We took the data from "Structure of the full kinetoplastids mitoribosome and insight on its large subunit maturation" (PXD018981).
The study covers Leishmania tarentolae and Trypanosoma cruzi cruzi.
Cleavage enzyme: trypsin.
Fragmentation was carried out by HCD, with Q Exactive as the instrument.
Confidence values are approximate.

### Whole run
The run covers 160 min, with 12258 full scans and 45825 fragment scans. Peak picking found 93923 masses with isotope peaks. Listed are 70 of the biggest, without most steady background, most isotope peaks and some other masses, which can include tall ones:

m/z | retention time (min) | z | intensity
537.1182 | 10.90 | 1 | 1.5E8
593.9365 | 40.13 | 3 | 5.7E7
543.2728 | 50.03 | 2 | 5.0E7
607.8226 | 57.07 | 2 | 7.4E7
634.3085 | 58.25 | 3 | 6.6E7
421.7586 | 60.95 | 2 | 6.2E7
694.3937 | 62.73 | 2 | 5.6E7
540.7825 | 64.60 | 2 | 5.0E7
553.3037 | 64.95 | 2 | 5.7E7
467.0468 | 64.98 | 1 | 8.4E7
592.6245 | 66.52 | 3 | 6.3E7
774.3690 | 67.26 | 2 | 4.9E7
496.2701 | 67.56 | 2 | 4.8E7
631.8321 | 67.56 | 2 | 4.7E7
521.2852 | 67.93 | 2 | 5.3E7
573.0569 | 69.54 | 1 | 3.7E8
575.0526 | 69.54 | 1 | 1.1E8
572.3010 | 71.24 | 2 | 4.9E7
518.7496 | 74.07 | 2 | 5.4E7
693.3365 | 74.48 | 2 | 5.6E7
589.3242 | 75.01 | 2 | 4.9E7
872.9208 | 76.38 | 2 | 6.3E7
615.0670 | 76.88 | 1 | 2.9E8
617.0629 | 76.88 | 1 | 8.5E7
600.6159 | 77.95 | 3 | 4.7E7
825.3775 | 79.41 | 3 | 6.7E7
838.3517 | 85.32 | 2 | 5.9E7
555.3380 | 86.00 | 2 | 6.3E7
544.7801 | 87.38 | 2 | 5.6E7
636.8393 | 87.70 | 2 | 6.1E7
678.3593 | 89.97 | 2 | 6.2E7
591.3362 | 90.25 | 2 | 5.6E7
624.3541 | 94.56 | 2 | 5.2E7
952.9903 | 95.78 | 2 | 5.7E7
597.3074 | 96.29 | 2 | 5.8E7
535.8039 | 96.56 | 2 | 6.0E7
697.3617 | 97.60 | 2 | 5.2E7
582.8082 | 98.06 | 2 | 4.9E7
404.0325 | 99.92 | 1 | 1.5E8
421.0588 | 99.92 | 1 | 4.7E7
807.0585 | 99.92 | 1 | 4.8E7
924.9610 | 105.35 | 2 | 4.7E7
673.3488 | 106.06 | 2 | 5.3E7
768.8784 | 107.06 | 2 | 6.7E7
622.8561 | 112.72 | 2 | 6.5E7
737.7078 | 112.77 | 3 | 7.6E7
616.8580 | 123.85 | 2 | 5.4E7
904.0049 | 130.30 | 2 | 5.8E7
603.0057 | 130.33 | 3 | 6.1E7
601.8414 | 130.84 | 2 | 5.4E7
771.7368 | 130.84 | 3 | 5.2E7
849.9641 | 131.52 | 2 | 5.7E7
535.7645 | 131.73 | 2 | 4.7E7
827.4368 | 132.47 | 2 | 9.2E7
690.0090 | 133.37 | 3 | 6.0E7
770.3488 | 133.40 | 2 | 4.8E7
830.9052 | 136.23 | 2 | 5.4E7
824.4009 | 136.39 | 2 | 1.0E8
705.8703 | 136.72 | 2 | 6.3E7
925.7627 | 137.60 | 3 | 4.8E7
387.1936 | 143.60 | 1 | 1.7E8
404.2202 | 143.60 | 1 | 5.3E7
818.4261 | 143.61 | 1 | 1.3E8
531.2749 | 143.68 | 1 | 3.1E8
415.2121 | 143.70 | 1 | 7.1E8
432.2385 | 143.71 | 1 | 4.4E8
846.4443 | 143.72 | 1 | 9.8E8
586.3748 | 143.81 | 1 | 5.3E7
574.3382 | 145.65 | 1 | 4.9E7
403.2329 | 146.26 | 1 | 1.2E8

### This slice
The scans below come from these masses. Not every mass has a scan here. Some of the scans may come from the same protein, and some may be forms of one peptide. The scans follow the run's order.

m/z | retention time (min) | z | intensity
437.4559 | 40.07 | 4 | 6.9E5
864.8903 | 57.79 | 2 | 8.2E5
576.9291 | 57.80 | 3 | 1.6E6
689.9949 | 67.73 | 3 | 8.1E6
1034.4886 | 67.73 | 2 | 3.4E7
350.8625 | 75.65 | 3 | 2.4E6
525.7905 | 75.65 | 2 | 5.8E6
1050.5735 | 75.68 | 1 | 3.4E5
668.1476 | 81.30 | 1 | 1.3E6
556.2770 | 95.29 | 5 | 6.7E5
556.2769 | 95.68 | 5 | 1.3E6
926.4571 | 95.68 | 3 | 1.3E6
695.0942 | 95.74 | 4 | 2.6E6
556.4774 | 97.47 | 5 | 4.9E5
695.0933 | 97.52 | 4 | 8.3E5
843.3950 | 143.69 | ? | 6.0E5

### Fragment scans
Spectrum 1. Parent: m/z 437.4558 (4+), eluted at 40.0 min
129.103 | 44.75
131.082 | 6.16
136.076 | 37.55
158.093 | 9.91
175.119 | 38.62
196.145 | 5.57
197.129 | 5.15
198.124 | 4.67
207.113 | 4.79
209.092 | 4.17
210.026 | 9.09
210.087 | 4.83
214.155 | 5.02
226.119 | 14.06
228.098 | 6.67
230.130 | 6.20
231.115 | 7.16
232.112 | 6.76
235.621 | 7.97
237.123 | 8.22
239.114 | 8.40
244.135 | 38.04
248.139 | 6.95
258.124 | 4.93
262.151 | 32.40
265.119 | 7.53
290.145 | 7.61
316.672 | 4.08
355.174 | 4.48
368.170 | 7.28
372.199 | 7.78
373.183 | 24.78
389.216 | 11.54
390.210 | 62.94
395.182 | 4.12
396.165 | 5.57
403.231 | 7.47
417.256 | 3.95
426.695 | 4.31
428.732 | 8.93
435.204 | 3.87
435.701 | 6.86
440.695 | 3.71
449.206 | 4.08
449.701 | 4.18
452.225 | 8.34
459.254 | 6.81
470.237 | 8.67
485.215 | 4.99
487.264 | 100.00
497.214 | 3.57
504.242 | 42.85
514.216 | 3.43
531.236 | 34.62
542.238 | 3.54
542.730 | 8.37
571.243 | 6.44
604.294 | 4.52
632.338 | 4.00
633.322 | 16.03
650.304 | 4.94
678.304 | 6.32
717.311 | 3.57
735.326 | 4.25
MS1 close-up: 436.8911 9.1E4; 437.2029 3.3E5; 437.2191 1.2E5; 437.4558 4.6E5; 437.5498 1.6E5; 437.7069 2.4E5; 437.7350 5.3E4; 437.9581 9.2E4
Proposed sequence: QFHTHTYADGTPQSR via the M+1 peak (high, 90%)
From: Dnaj-like protein (LtaPh_3011400, A0A640KMY6)
Assignments: 136.08 (immonium Y), 158.09 (y1-NH3), 175.12 (y1), 198.12 (int(PQ-CO)), 226.12 (int(PQ)), 235.62 (y4-NH3(2+)), 237.12 (int(TY-CO)), 239.11 (int(HT)), 244.14 (y4(2+)), 248.14 (a2), 258.12 (b2-H2O), 262.15 (y2), 265.12 (int(TY)), 372.20 (y3-H2O), 373.18 (y3-NH3), 390.21 (y3), 395.18 (b3-H2O), 396.17 (b3-NH3), 449.21 (b7-H2O(2+)), 449.70 (b7-NH3(2+)), 470.24 (y4-NH3), 485.22 (b8-NH3(2+)), 487.26 (y4), 497.21 (b4-NH3), 542.24 (b9-H2O(2+)), 542.73 (b9-NH3(2+)), 571.24 (b10-NH3(2+)), 735.33 (b6-NH3)

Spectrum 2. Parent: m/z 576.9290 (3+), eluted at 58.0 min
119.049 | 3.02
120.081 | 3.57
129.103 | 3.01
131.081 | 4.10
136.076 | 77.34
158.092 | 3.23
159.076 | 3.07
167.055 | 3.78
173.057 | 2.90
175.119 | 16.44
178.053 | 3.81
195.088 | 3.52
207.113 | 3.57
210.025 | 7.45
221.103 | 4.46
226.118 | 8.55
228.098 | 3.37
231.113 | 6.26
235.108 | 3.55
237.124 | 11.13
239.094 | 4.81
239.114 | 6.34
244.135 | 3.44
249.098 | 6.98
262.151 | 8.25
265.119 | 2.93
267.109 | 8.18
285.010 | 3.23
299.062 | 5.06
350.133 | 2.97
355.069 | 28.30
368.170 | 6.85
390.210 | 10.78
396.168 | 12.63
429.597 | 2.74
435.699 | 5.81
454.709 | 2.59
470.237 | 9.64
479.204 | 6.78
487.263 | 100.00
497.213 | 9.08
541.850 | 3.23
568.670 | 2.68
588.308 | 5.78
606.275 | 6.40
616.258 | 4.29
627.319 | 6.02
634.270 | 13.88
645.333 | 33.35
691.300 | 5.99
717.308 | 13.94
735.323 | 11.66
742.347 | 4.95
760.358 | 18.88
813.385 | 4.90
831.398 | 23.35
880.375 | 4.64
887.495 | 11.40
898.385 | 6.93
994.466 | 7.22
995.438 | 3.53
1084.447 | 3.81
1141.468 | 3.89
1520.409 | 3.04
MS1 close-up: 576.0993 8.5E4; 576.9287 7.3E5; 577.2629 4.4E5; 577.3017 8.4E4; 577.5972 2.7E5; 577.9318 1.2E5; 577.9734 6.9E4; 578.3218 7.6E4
Proposed sequence: [Gln->pyro-Glu]-QFHTHTYADGTPQSR (very high, 99%)
From: Dnaj-like protein (LtaPh_3011400, A0A640KMY6)
Assignments: 120.08 (immonium F), 131.08 (int(GT-CO)), 136.08 (immonium Y), 158.09 (y1-NH3), 159.08 (int(GT)), 173.06 (int(DG)), 175.12 (y1), 207.11 (int(YA-CO)), 221.10 (int(HT-H2O)), 226.12 (int(PQ)), 231.11 (a2), 235.11 (int(YA)), 237.12 (int(TY-CO)), 239.11 (int(HT)), 244.14 (y4(2+)), 262.15 (y2), 265.12 (int(TY)), 350.13 (int(YAD)), 368.17 (b6(2+)), 390.21 (y3), 396.17 (b3), 470.24 (y4-NH3), 479.20 (b4-H2O), 487.26 (y4), 497.21 (b4), 588.31 (y5), 606.28 (a5), 616.26 (b5-H2O), 627.32 (y6-H2O), 634.27 (b5), 645.33 (y6), 717.31 (b6-H2O), 735.32 (b6), 742.35 (y7-H2O), 760.36 (y7), 813.39 (y8-H2O), 831.40 (y8), 880.38 (b7-H2O), 898.39 (b7), 994.47 (y9), 1084.45 (b9), 1141.47 (b10)

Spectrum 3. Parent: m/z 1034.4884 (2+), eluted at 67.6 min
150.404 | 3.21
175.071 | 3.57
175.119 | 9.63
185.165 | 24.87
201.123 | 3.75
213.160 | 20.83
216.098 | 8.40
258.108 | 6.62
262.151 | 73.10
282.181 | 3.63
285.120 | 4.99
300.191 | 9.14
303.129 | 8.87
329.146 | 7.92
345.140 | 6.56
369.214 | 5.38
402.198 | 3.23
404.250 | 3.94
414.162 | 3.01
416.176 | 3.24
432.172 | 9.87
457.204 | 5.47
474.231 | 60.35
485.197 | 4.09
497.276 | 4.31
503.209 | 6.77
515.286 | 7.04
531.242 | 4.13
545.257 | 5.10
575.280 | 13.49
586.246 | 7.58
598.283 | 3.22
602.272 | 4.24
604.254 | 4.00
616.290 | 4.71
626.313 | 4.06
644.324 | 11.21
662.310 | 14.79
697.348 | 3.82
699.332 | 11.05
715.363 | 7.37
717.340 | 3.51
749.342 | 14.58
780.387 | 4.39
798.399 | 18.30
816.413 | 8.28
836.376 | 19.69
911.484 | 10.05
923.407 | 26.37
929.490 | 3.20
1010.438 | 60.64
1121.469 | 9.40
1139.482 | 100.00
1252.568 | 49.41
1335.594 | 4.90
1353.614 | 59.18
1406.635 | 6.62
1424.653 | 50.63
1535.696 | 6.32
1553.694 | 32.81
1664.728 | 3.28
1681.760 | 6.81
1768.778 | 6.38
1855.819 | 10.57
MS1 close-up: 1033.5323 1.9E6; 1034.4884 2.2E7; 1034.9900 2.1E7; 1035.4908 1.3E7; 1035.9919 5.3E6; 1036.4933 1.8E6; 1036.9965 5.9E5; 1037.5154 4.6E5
Proposed sequence: VLSSQEATIESSSSSTPDSR (very high, 99%)
From: Dnaj-like protein (LtaPh_3011400, A0A640KMY6)
Assignments: 175.07 (int(SS)), 175.12 (y1), 185.17 (a2), 201.12 (int(LS)), 213.16 (b2), 216.10 (int(SQ)), 258.11 (int(QE)), 262.15 (y2), 282.18 (b3-H2O), 285.12 (int(SSQ-H2O)), 300.19 (b3), 303.13 (int(SSQ)), 329.15 (int(QEA)), 345.14 (int(SQE)), 369.21 (b4-H2O), 416.18 (int(SQEA)), 432.17 (int(SSQE)), 457.20 (y4-NH3), 474.23 (y4), 497.28 (b5-H2O), 515.29 (b5), 575.28 (y5), 626.31 (b6-H2O), 644.32 (b6), 662.31 (y6), 697.35 (b7-H2O), 715.36 (b7), 749.34 (y7), 798.40 (b8-H2O), 816.41 (b8), 836.38 (y8), 911.48 (b9-H2O), 923.41 (y9), 929.49 (b9), 1010.44 (y10), 1121.47 (y11-H2O), 1139.48 (y11), 1252.57 (y12), 1335.59 (y13-H2O), 1353.61 (y13), 1406.64 (y14-H2O), 1424.65 (y14), 1535.70 (y15-H2O), 1553.69 (y15), 1664.73 (y16-NH3), 1681.76 (y16), 1768.78 (y17), 1855.82 (y18)

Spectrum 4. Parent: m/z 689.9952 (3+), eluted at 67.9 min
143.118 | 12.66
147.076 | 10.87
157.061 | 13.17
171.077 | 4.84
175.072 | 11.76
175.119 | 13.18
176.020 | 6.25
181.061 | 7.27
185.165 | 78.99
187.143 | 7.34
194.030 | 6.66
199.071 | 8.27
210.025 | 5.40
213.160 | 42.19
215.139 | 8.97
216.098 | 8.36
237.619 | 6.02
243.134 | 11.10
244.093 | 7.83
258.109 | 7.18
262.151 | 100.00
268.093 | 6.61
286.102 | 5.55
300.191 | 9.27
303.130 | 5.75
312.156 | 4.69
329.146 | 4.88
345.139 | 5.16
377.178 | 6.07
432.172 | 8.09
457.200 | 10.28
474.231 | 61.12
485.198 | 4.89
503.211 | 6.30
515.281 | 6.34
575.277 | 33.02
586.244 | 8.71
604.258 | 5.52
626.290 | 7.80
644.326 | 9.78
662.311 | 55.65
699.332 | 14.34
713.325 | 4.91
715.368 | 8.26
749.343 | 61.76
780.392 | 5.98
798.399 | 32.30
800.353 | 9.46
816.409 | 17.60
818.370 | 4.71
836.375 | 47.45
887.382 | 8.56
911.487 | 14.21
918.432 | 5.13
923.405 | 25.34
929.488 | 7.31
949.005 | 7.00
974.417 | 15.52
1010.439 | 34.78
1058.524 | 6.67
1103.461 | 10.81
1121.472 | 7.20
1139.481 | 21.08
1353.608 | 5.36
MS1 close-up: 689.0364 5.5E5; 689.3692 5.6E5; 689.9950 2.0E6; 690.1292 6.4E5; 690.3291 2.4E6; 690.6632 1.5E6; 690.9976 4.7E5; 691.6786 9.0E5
Same neutral mass as scan 3, at another charge and at about the same time. Recurring here: scan 3's y5, y6, y7, y8, y9, y10, y11 and y13.
Proposed sequence: VLSSQEATIESSSSSTPDSR (very high, 99%)
From: Dnaj-like protein (LtaPh_3011400, A0A640KMY6)
Assignments: 147.08 (int(SS-CO)), 157.06 (int(SS-H2O)), 175.07 (int(SS)), 175.12 (y1), 185.17 (a2), 187.14 (int(TI-CO)), 213.16 (b2), 215.14 (int(TI)), 216.10 (int(SQ)), 237.62 (y4(2+)), 243.13 (int(IE)), 258.11 (int(QE)), 262.15 (y2), 300.19 (b3), 303.13 (int(SSQ)), 329.15 (int(QEA)), 345.14 (int(SQE)), 377.18 (y3), 432.17 (int(SSQE)), 457.20 (y4-NH3), 474.23 (y4), 515.28 (b5), 575.28 (y5), 644.33 (b6), 662.31 (y6), 715.37 (b7), 749.34 (y7), 798.40 (b8-H2O), 816.41 (b8), 818.37 (y8-H2O), 836.38 (y8), 911.49 (b9-H2O), 923.41 (y9), 929.49 (b9), 1010.44 (y10), 1121.47 (y11-H2O), 1139.48 (y11), 1353.61 (y13)

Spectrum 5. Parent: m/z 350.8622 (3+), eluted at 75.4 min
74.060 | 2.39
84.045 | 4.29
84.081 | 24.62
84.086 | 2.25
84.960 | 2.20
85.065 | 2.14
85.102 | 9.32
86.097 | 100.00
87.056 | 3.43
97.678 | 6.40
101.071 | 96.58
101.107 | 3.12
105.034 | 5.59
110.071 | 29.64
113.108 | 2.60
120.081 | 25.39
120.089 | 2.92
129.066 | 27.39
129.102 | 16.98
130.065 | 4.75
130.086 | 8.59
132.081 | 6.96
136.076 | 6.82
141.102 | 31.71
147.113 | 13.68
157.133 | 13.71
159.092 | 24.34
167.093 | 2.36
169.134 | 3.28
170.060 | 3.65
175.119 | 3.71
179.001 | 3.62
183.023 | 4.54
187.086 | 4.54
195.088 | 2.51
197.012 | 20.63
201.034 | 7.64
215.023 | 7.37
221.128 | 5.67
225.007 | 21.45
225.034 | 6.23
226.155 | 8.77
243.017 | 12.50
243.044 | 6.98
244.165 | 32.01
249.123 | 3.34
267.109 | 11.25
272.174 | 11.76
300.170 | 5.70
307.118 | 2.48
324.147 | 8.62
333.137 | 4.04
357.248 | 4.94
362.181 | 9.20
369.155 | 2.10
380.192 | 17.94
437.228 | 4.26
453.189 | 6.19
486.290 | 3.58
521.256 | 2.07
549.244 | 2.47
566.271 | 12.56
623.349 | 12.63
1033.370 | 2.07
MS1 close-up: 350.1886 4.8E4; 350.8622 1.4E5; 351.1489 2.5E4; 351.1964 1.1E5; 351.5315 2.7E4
Proposed sequence: GALWHEIPK (very high, 99%)
From: Dnaj-like protein (LtaPh_3011400, A0A640KMY6)
Assignments: 74.06 (y1(2+)), 84.05 (immonium E-H2O), 84.08 (immonium K-NH3), 86.10 (immonium L/I), 101.07 (a2), 101.11 (immonium K), 110.07 (immonium H), 129.07 (b2), 129.10 (y1-H2O), 130.09 (y1-NH3), 147.11 (y1), 159.09 (immonium W), 226.16 (y2-H2O), 244.17 (y2), 267.11 (int(HE)), 272.17 (int(LW-CO)), 300.17 (int(LW)), 324.15 (int(WH)), 357.25 (y3), 362.18 (int(HEI-H2O)), 380.19 (int(HEI)), 437.23 (int(LWH)), 453.19 (int(WHE)), 486.29 (y4), 566.27 (int(LWHE)), 623.35 (y5)

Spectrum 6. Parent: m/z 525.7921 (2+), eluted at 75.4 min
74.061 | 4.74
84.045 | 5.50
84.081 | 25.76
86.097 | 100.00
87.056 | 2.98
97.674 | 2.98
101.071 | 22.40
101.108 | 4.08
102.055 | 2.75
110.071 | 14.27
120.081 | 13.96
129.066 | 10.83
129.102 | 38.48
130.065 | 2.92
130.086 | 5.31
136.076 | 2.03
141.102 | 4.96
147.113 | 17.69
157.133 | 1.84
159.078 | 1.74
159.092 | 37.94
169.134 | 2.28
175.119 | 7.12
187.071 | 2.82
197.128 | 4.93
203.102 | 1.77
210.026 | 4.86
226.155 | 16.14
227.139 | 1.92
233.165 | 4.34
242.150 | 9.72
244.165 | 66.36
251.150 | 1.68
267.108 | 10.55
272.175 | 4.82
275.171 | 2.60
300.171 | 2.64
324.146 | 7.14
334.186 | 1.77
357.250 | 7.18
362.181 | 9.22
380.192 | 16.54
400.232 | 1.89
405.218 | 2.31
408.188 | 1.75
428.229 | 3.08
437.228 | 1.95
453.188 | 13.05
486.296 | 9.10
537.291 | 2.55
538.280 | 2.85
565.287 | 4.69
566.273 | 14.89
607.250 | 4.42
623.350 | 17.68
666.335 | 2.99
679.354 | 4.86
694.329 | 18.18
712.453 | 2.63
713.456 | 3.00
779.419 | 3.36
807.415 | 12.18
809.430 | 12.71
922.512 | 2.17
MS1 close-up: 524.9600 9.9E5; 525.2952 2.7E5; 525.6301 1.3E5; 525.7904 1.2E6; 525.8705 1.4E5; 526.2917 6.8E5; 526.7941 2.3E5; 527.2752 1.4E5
Same neutral mass as scan 5, at another charge and at about the same time. Shared peaks include that scan's b2, y1, y2, y3, y4 and y5.
Proposed sequence: GALWHEIPK (very high, 99%)
From: Dnaj-like protein (LtaPh_3011400, A0A640KMY6)
Assignments: 84.05 (immonium E-H2O), 84.08 (immonium K-NH3), 86.10 (immonium L/I), 101.07 (a2), 101.11 (immonium K), 102.06 (immonium E), 110.07 (immonium H), 129.07 (b2), 129.10 (y1-H2O), 130.09 (y1-NH3), 147.11 (y1), 159.09 (immonium W), 226.16 (y2-H2O), 227.14 (y2-NH3), 242.15 (b3), 244.17 (y2), 267.11 (int(HE)), 272.18 (int(LW-CO)), 300.17 (int(LW)), 324.15 (int(WH)), 357.25 (y3), 362.18 (int(HEI-H2O)), 380.19 (int(HEI)), 400.23 (a4), 405.22 (y6(2+)), 428.23 (b4), 437.23 (int(LWH)), 453.19 (int(WHE)), 486.30 (y4), 537.29 (a5), 565.29 (b5), 566.27 (int(LWHE)), 623.35 (y5), 666.34 (a6), 694.33 (b6), 779.42 (a7), 807.42 (b7), 809.43 (y6), 922.51 (y7)

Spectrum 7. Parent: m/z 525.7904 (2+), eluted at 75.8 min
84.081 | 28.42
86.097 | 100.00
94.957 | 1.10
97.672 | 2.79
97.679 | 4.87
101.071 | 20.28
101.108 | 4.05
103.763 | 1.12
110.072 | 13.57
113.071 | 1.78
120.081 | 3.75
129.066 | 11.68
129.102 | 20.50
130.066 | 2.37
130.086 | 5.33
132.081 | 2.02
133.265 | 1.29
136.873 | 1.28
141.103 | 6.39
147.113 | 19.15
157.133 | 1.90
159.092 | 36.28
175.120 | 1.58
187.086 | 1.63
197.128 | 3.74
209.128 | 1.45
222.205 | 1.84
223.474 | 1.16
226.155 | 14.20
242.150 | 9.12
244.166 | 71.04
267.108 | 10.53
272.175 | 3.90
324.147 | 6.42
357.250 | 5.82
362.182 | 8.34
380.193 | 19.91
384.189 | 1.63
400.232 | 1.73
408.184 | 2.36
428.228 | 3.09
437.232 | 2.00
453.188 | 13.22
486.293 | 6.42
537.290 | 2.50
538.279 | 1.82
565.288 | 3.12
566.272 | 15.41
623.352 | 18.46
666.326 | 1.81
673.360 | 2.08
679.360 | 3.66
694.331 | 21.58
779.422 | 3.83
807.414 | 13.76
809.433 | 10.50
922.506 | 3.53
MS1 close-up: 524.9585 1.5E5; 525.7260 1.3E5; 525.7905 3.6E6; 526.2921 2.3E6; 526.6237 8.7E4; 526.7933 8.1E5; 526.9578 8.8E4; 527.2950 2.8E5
Same neutral mass as scan 5, at another charge and at about the same time. Shared peaks include scan 5's b2, y1, y2, y3, y4 and y5.
Proposed sequence: GALWHEIPK (very high, 99%)
From: Dnaj-like protein (LtaPh_3011400, A0A640KMY6)
Assignments: 84.08 (immonium K-NH3), 86.10 (immonium L/I), 101.07 (a2), 101.11 (immonium K), 110.07 (immonium H), 129.07 (b2), 129.10 (y1-H2O), 130.09 (y1-NH3), 147.11 (y1), 159.09 (immonium W), 226.16 (y2-H2O), 242.15 (b3), 244.17 (y2), 267.11 (int(HE)), 324.15 (int(WH)), 357.25 (y3), 362.18 (int(HEI-H2O)), 380.19 (int(HEI)), 400.23 (a4), 428.23 (b4), 437.23 (int(LWH)), 453.19 (int(WHE)), 486.29 (y4), 537.29 (a5), 565.29 (b5), 566.27 (int(LWHE)), 623.35 (y5), 694.33 (b6), 779.42 (a7), 807.41 (b7), 809.43 (y6), 922.51 (y7)

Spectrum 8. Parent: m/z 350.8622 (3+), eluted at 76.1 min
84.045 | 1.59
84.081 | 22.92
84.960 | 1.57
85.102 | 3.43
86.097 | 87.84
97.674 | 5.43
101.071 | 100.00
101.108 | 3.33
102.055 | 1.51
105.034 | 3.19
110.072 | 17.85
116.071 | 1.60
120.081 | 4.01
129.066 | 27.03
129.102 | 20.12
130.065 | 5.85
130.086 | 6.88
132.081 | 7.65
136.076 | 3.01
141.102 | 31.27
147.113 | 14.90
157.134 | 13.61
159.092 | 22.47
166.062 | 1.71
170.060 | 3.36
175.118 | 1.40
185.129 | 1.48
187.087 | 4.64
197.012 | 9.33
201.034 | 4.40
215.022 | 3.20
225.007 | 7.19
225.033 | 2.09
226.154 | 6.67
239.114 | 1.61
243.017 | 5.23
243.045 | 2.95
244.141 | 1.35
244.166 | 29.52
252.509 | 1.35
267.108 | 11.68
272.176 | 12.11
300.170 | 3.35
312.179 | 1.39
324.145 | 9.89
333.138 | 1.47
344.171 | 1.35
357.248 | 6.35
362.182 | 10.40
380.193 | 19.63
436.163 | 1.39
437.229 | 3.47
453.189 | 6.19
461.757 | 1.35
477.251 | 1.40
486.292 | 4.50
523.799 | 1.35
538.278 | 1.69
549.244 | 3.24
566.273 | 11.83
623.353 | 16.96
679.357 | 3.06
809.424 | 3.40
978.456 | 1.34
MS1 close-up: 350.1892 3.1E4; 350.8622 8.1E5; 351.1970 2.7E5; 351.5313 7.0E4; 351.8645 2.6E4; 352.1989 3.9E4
The same precursor as scan 5. Shared peaks include scan 5's b2, y1, y2, y3, y4 and y5.
Proposed sequence: GALWHEIPK (very high, 99%)
From: Dnaj-like protein (LtaPh_3011400, A0A640KMY6)
Assignments: 84.05 (immonium E-H2O), 84.08 (immonium K-NH3), 86.10 (immonium L/I), 101.07 (a2), 101.11 (immonium K), 102.06 (immonium E), 110.07 (immonium H), 129.07 (b2), 129.10 (y1-H2O), 130.09 (y1-NH3), 147.11 (y1), 157.13 (int(AL-CO)), 159.09 (immonium W), 185.13 (int(AL)), 226.15 (y2-H2O), 239.11 (int(HE-CO)), 244.17 (y2), 267.11 (int(HE)), 272.18 (int(LW-CO)), 300.17 (int(LW)), 312.18 (y5(2+)), 324.15 (int(WH)), 357.25 (y3), 362.18 (int(HEI-H2O)), 380.19 (int(HEI)), 437.23 (int(LWH)), 453.19 (int(WHE)), 461.76 (y7(2+)), 486.29 (y4), 566.27 (int(LWHE)), 623.35 (y5), 809.42 (y6)

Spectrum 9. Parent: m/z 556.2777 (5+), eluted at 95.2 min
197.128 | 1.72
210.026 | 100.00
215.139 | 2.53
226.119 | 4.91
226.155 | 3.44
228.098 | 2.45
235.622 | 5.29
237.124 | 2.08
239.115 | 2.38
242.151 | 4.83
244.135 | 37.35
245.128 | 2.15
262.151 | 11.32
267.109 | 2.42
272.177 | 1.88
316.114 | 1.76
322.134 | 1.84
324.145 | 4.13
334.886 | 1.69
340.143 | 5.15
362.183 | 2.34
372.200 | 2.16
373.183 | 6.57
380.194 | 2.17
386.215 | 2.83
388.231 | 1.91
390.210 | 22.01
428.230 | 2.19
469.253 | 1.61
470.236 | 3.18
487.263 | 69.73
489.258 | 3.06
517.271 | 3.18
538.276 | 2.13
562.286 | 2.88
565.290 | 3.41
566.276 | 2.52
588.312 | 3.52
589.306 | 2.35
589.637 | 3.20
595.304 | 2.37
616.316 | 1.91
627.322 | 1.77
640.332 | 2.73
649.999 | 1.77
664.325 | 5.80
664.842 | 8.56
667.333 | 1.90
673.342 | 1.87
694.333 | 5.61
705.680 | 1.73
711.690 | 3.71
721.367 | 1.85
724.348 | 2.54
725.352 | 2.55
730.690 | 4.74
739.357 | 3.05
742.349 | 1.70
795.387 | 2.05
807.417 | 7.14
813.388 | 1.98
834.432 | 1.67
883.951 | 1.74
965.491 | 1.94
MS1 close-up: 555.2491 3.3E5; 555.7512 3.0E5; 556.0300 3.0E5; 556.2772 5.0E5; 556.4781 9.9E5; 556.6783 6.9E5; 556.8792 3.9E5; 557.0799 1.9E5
Compared with scan 6, the neutral mass is about 1726.78 Da heavier. The peaks in common include scan 6's b3, b4, b5, b6 and b7.
Proposed sequence: GALWHEIPKQFHTHTYADGTPQSR (very high, 99%)
From: Dnaj-like protein (LtaPh_3011400, A0A640KMY6)
Assignments: 226.12 (int(PQ)), 226.16 (int(PK)), 235.62 (y4-NH3(2+)), 239.12 (int(HT)), 242.15 (b3), 244.14 (y4(2+)), 245.13 (y2-NH3), 262.15 (y2), 267.11 (int(HE)), 324.15 (int(WH)), 362.18 (int(HEI-H2O)), 372.20 (y3-H2O), 373.18 (y3-NH3), 380.19 (int(HEI)), 390.21 (y3), 428.23 (b4), 469.25 (y4-H2O), 470.24 (y4-NH3), 487.26 (y4), 565.29 (b5), 566.28 (int(LWHE)), 588.31 (y5), 595.30 (b15(3+)), 627.32 (y6-H2O), 673.34 (b17(3+)), 694.33 (b6), 711.69 (b18(3+)), 730.69 (b19(3+)), 742.35 (y7-H2O), 807.42 (b7), 813.39 (y8-H2O), 883.95 (b15-NH3(2+))

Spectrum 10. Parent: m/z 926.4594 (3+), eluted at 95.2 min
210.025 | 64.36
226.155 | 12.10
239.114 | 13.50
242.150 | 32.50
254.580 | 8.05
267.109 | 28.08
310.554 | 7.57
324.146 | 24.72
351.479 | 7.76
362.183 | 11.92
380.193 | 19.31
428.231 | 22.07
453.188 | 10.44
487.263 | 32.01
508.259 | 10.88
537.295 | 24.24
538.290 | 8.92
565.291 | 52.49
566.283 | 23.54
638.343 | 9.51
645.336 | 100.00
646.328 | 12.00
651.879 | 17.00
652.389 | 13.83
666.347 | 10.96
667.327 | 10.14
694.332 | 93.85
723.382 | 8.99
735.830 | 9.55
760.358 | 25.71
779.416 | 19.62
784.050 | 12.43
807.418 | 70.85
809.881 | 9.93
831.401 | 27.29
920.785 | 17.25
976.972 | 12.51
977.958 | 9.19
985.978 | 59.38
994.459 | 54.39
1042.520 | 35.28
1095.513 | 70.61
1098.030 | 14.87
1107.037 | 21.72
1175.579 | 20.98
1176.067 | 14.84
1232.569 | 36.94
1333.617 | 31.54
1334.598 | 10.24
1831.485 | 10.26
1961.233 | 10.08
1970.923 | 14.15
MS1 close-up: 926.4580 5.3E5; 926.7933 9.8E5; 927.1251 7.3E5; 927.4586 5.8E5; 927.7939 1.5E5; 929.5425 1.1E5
The same neutral mass as scan 9, in a different charge state and at about the same time. The peaks in common include that scan's b3, b4, b5, b6, b7 and y4.
Proposed sequence: GALWHEIPKQFHTHTYADGTPQSR (very high, 99%)
From: Dnaj-like protein (LtaPh_3011400, A0A640KMY6)
Assignments: 226.16 (int(PK)), 239.11 (int(HT)), 242.15 (b3), 267.11 (int(HE)), 324.15 (int(WH)), 362.18 (int(HEI-H2O)), 380.19 (int(HEI)), 428.23 (b4), 453.19 (int(WHE)), 487.26 (y4), 537.30 (a5), 565.29 (b5), 638.34 (int(PKQFH)), 645.34 (y6), 694.33 (b6), 760.36 (y7), 779.42 (a7), 807.42 (b7), 831.40 (y8), 920.79 (p-NH3(3+)), 976.97 (y17-H2O(2+)), 985.98 (y17(2+)), 994.46 (y9), 1042.52 (y18(2+)), 1095.51 (y10), 1098.03 (y19-H2O(2+)), 1107.04 (y19(2+)), 1175.58 (y20(2+)), 1232.57 (y11), 1333.62 (y12)

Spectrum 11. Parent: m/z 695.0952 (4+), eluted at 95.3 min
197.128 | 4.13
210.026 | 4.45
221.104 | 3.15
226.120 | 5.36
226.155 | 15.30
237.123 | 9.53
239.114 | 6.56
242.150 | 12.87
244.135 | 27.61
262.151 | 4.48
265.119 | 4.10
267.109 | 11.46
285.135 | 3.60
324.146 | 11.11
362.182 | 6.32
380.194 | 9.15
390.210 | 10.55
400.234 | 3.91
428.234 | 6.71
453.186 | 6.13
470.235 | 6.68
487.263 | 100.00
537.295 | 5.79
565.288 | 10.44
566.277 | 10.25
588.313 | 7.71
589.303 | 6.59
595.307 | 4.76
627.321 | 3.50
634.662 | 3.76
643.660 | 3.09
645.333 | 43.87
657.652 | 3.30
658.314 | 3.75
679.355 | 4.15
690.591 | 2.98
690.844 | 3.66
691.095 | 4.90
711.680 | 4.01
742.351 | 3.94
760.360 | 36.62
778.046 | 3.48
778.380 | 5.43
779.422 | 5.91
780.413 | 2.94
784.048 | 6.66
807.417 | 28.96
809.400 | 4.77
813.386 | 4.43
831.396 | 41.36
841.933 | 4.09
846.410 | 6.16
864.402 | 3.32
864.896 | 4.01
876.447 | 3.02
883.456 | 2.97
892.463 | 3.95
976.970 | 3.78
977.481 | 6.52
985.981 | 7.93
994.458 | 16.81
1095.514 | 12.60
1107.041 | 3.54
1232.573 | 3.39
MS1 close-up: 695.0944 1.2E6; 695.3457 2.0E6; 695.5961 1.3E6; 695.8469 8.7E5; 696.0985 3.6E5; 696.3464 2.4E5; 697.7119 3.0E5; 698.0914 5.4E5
The same neutral mass as scan 9, in a different charge state and at about the same time. The peaks in common include scan 9's b7, b15(3+), b18(3+), y2, y3, y4, y4(2+) and y5.
Proposed sequence: GALWHEIPKQFHTHTYADGTPQSR (very high, 99%)
From: Dnaj-like protein (LtaPh_3011400, A0A640KMY6)
Assignments: 221.10 (int(HT-H2O)), 226.12 (int(PQ)), 226.16 (int(PK)), 237.12 (int(TY-CO)), 239.11 (int(HT)), 242.15 (b3), 244.14 (y4(2+)), 262.15 (y2), 265.12 (int(TY)), 267.11 (int(HE)), 285.14 (int(FH)), 324.15 (int(WH)), 362.18 (int(HEI-H2O)), 380.19 (int(HEI)), 390.21 (y3), 400.23 (a4), 428.23 (b4), 453.19 (int(WHE)), 470.24 (y4-NH3), 487.26 (y4), 537.30 (a5), 565.29 (b5), 566.28 (int(LWHE)), 588.31 (y5), 595.31 (b15(3+)), 627.32 (y6-H2O), 645.33 (y6), 657.65 (y17(3+)), 690.59 (p-H2O(4+)), 690.84 (p-NH3(4+)), 691.10 (p-NH3(4+) 13C), 711.68 (b18(3+)), 742.35 (y7-H2O), 760.36 (y7), 779.42 (a7), 784.05 (y20(3+)), 807.42 (b7), 813.39 (y8-H2O), 831.40 (y8), 841.93 (b14(2+)), 864.40 (y15-H2O(2+)), 864.90 (y15-NH3(2+)), 883.46 (b15-H2O(2+)), 892.46 (b15(2+)), 976.97 (y17-H2O(2+)), 985.98 (y17(2+)), 994.46 (y9), 1095.51 (y10), 1107.04 (y19(2+)), 1232.57 (y11)

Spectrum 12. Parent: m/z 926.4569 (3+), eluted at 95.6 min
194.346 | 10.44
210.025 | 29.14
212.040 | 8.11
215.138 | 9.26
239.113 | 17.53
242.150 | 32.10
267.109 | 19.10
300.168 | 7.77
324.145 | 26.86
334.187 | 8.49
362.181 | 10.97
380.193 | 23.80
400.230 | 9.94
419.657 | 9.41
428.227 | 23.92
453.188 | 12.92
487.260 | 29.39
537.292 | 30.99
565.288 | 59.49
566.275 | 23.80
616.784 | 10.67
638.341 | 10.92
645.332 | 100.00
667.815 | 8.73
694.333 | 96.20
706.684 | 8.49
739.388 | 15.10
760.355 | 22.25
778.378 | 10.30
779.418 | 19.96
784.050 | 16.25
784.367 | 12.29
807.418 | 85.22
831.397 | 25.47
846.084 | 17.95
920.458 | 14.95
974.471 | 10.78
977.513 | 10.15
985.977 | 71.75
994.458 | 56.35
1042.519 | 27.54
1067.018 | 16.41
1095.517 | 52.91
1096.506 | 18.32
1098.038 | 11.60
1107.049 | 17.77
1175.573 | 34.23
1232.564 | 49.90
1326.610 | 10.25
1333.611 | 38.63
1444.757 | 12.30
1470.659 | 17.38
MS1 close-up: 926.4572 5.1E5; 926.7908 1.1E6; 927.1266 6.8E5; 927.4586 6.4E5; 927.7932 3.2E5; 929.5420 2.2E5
The same neutral mass as scan 11, at another charge and at about the same time. The peaks in common include scan 11's y6, y7, y8, y9, y10, y11, y17(2+) and y19(2+).
Proposed sequence: GALWHEIPKQFHTHTYADGTPQSR (very high, 99%)
From: Dnaj-like protein (LtaPh_3011400, A0A640KMY6)
Assignments: 239.11 (int(HT)), 242.15 (b3), 267.11 (int(HE)), 300.17 (int(LW)), 324.15 (int(WH)), 362.18 (int(HEI-H2O)), 380.19 (int(HEI)), 428.23 (b4), 453.19 (int(WHE)), 487.26 (y4), 537.29 (a5), 565.29 (b5), 566.28 (int(LWHE)), 616.78 (y11(2+)), 638.34 (int(PKQFH)), 645.33 (y6), 694.33 (b6), 739.39 (int(PKQFHT)), 760.36 (y7), 779.42 (a7), 807.42 (b7), 831.40 (y8), 920.46 (p-H2O(3+)), 985.98 (y17(2+)), 994.46 (y9), 1042.52 (y18(2+)), 1067.02 (b18(2+)), 1095.52 (y10), 1098.04 (y19-H2O(2+)), 1107.05 (y19(2+)), 1175.57 (y20(2+)), 1232.56 (y11), 1333.61 (y12), 1444.76 (b12), 1470.66 (y13)

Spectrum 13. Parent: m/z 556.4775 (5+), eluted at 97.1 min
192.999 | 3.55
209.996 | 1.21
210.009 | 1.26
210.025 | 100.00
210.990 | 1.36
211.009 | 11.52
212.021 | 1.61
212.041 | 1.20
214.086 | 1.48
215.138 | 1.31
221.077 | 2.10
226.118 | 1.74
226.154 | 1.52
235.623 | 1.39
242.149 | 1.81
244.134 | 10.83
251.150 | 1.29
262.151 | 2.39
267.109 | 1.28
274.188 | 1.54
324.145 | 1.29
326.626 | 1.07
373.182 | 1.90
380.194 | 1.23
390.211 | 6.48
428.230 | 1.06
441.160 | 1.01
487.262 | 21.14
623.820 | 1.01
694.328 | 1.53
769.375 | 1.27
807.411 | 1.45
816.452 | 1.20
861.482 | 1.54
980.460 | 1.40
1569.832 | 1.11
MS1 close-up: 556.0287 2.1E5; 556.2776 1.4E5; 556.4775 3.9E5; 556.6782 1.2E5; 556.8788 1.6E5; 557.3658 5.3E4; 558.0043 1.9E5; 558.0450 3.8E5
Proposed sequence: GALWHEIPKQFHTHTYADGTPQSR via the M+1 peak (high, 90%)
From: Dnaj-like protein (LtaPh_3011400, A0A640KMY6)
Assignments: 235.62 (y4-NH3(2+)), 242.15 (b3), 244.13 (y4(2+)), 262.15 (y2), 373.18 (y3-NH3), 380.19 (int(HEI)), 390.21 (y3), 428.23 (b4), 487.26 (y4), 694.33 (b6), 807.41 (b7)

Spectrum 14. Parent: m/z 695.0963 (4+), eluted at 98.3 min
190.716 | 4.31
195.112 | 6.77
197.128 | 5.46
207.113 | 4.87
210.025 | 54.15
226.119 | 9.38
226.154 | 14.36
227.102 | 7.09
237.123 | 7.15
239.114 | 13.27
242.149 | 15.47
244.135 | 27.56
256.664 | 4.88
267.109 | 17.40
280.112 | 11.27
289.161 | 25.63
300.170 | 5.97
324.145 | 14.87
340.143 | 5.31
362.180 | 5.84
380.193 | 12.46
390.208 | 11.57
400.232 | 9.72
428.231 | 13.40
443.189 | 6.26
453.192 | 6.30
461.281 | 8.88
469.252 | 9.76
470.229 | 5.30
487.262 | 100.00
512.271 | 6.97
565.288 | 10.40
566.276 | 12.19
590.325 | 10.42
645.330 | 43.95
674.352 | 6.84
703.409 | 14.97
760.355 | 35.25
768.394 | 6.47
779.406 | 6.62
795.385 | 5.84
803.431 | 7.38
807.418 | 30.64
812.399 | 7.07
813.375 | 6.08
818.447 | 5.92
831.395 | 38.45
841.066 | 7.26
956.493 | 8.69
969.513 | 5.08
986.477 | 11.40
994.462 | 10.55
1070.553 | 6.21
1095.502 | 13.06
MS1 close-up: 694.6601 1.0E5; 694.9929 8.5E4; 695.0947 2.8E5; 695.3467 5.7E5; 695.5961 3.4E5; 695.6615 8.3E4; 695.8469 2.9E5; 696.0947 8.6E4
The same neutral mass as scan 10, in a different charge state, but 3 min later. The peaks in common include that scan's b5, b7, y4, y6, y7, y8, y9 and y10.
Proposed sequence: GALWHEIPKQFHTHTYADGTPQSR (high, 90%)
From: Dnaj-like protein (LtaPh_3011400, A0A640KMY6)
Assignments: 226.12 (int(PQ)), 226.15 (int(PK)), 239.11 (int(HT)), 242.15 (b3), 244.14 (y4(2+)), 267.11 (int(HE)), 300.17 (int(LW)), 324.15 (int(WH)), 362.18 (int(HEI-H2O)), 380.19 (int(HEI)), 390.21 (y3), 400.23 (a4), 428.23 (b4), 469.25 (y4-H2O), 470.23 (y4-NH3), 487.26 (y4), 565.29 (b5), 566.28 (int(LWHE)), 645.33 (y6), 760.36 (y7), 807.42 (b7), 813.38 (y8-H2O), 831.40 (y8), 994.46 (y9), 1095.50 (y10)

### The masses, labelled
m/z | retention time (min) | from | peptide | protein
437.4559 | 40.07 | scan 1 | QFHTHTYADGTPQSR via the M+1 peak | Dnaj-like protein (A0A640KMY6)
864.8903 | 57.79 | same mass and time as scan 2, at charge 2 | [Gln->pyro-Glu]-QFHTHTYADGTPQSR | Dnaj-like protein (A0A640KMY6)
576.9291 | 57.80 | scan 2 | [Gln->pyro-Glu]-QFHTHTYADGTPQSR | Dnaj-like protein (A0A640KMY6)
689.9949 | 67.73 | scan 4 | VLSSQEATIESSSSSTPDSR | Dnaj-like protein (A0A640KMY6)
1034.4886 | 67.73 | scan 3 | VLSSQEATIESSSSSTPDSR | Dnaj-like protein (A0A640KMY6)
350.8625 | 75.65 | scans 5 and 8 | GALWHEIPK | Dnaj-like protein (A0A640KMY6)
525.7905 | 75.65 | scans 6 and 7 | GALWHEIPK | Dnaj-like protein (A0A640KMY6)
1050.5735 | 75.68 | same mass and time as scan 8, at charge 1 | GALWHEIPK | Dnaj-like protein (A0A640KMY6)
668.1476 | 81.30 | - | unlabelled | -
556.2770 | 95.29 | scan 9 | GALWHEIPKQFHTHTYADGTPQSR | Dnaj-like protein (A0A640KMY6)
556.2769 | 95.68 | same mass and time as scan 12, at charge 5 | GALWHEIPKQFHTHTYADGTPQSR | Dnaj-like protein (A0A640KMY6)
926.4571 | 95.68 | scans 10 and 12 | GALWHEIPKQFHTHTYADGTPQSR | Dnaj-like protein (A0A640KMY6)
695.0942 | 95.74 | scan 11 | GALWHEIPKQFHTHTYADGTPQSR | Dnaj-like protein (A0A640KMY6)
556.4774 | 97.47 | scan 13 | GALWHEIPKQFHTHTYADGTPQSR via the M+1 peak | Dnaj-like protein (A0A640KMY6)
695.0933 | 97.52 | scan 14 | GALWHEIPKQFHTHTYADGTPQSR | Dnaj-like protein (A0A640KMY6)
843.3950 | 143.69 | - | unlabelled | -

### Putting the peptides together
- Scans 1, 2, 3, 4, 5, 6, 7, 8, 9, 10, 11, 12, 13 and 14: 4 peptides of Dnaj-like protein (LtaPh_3011400, A0A640KMY6). These scans cover residues 360-403 of its 431 residues.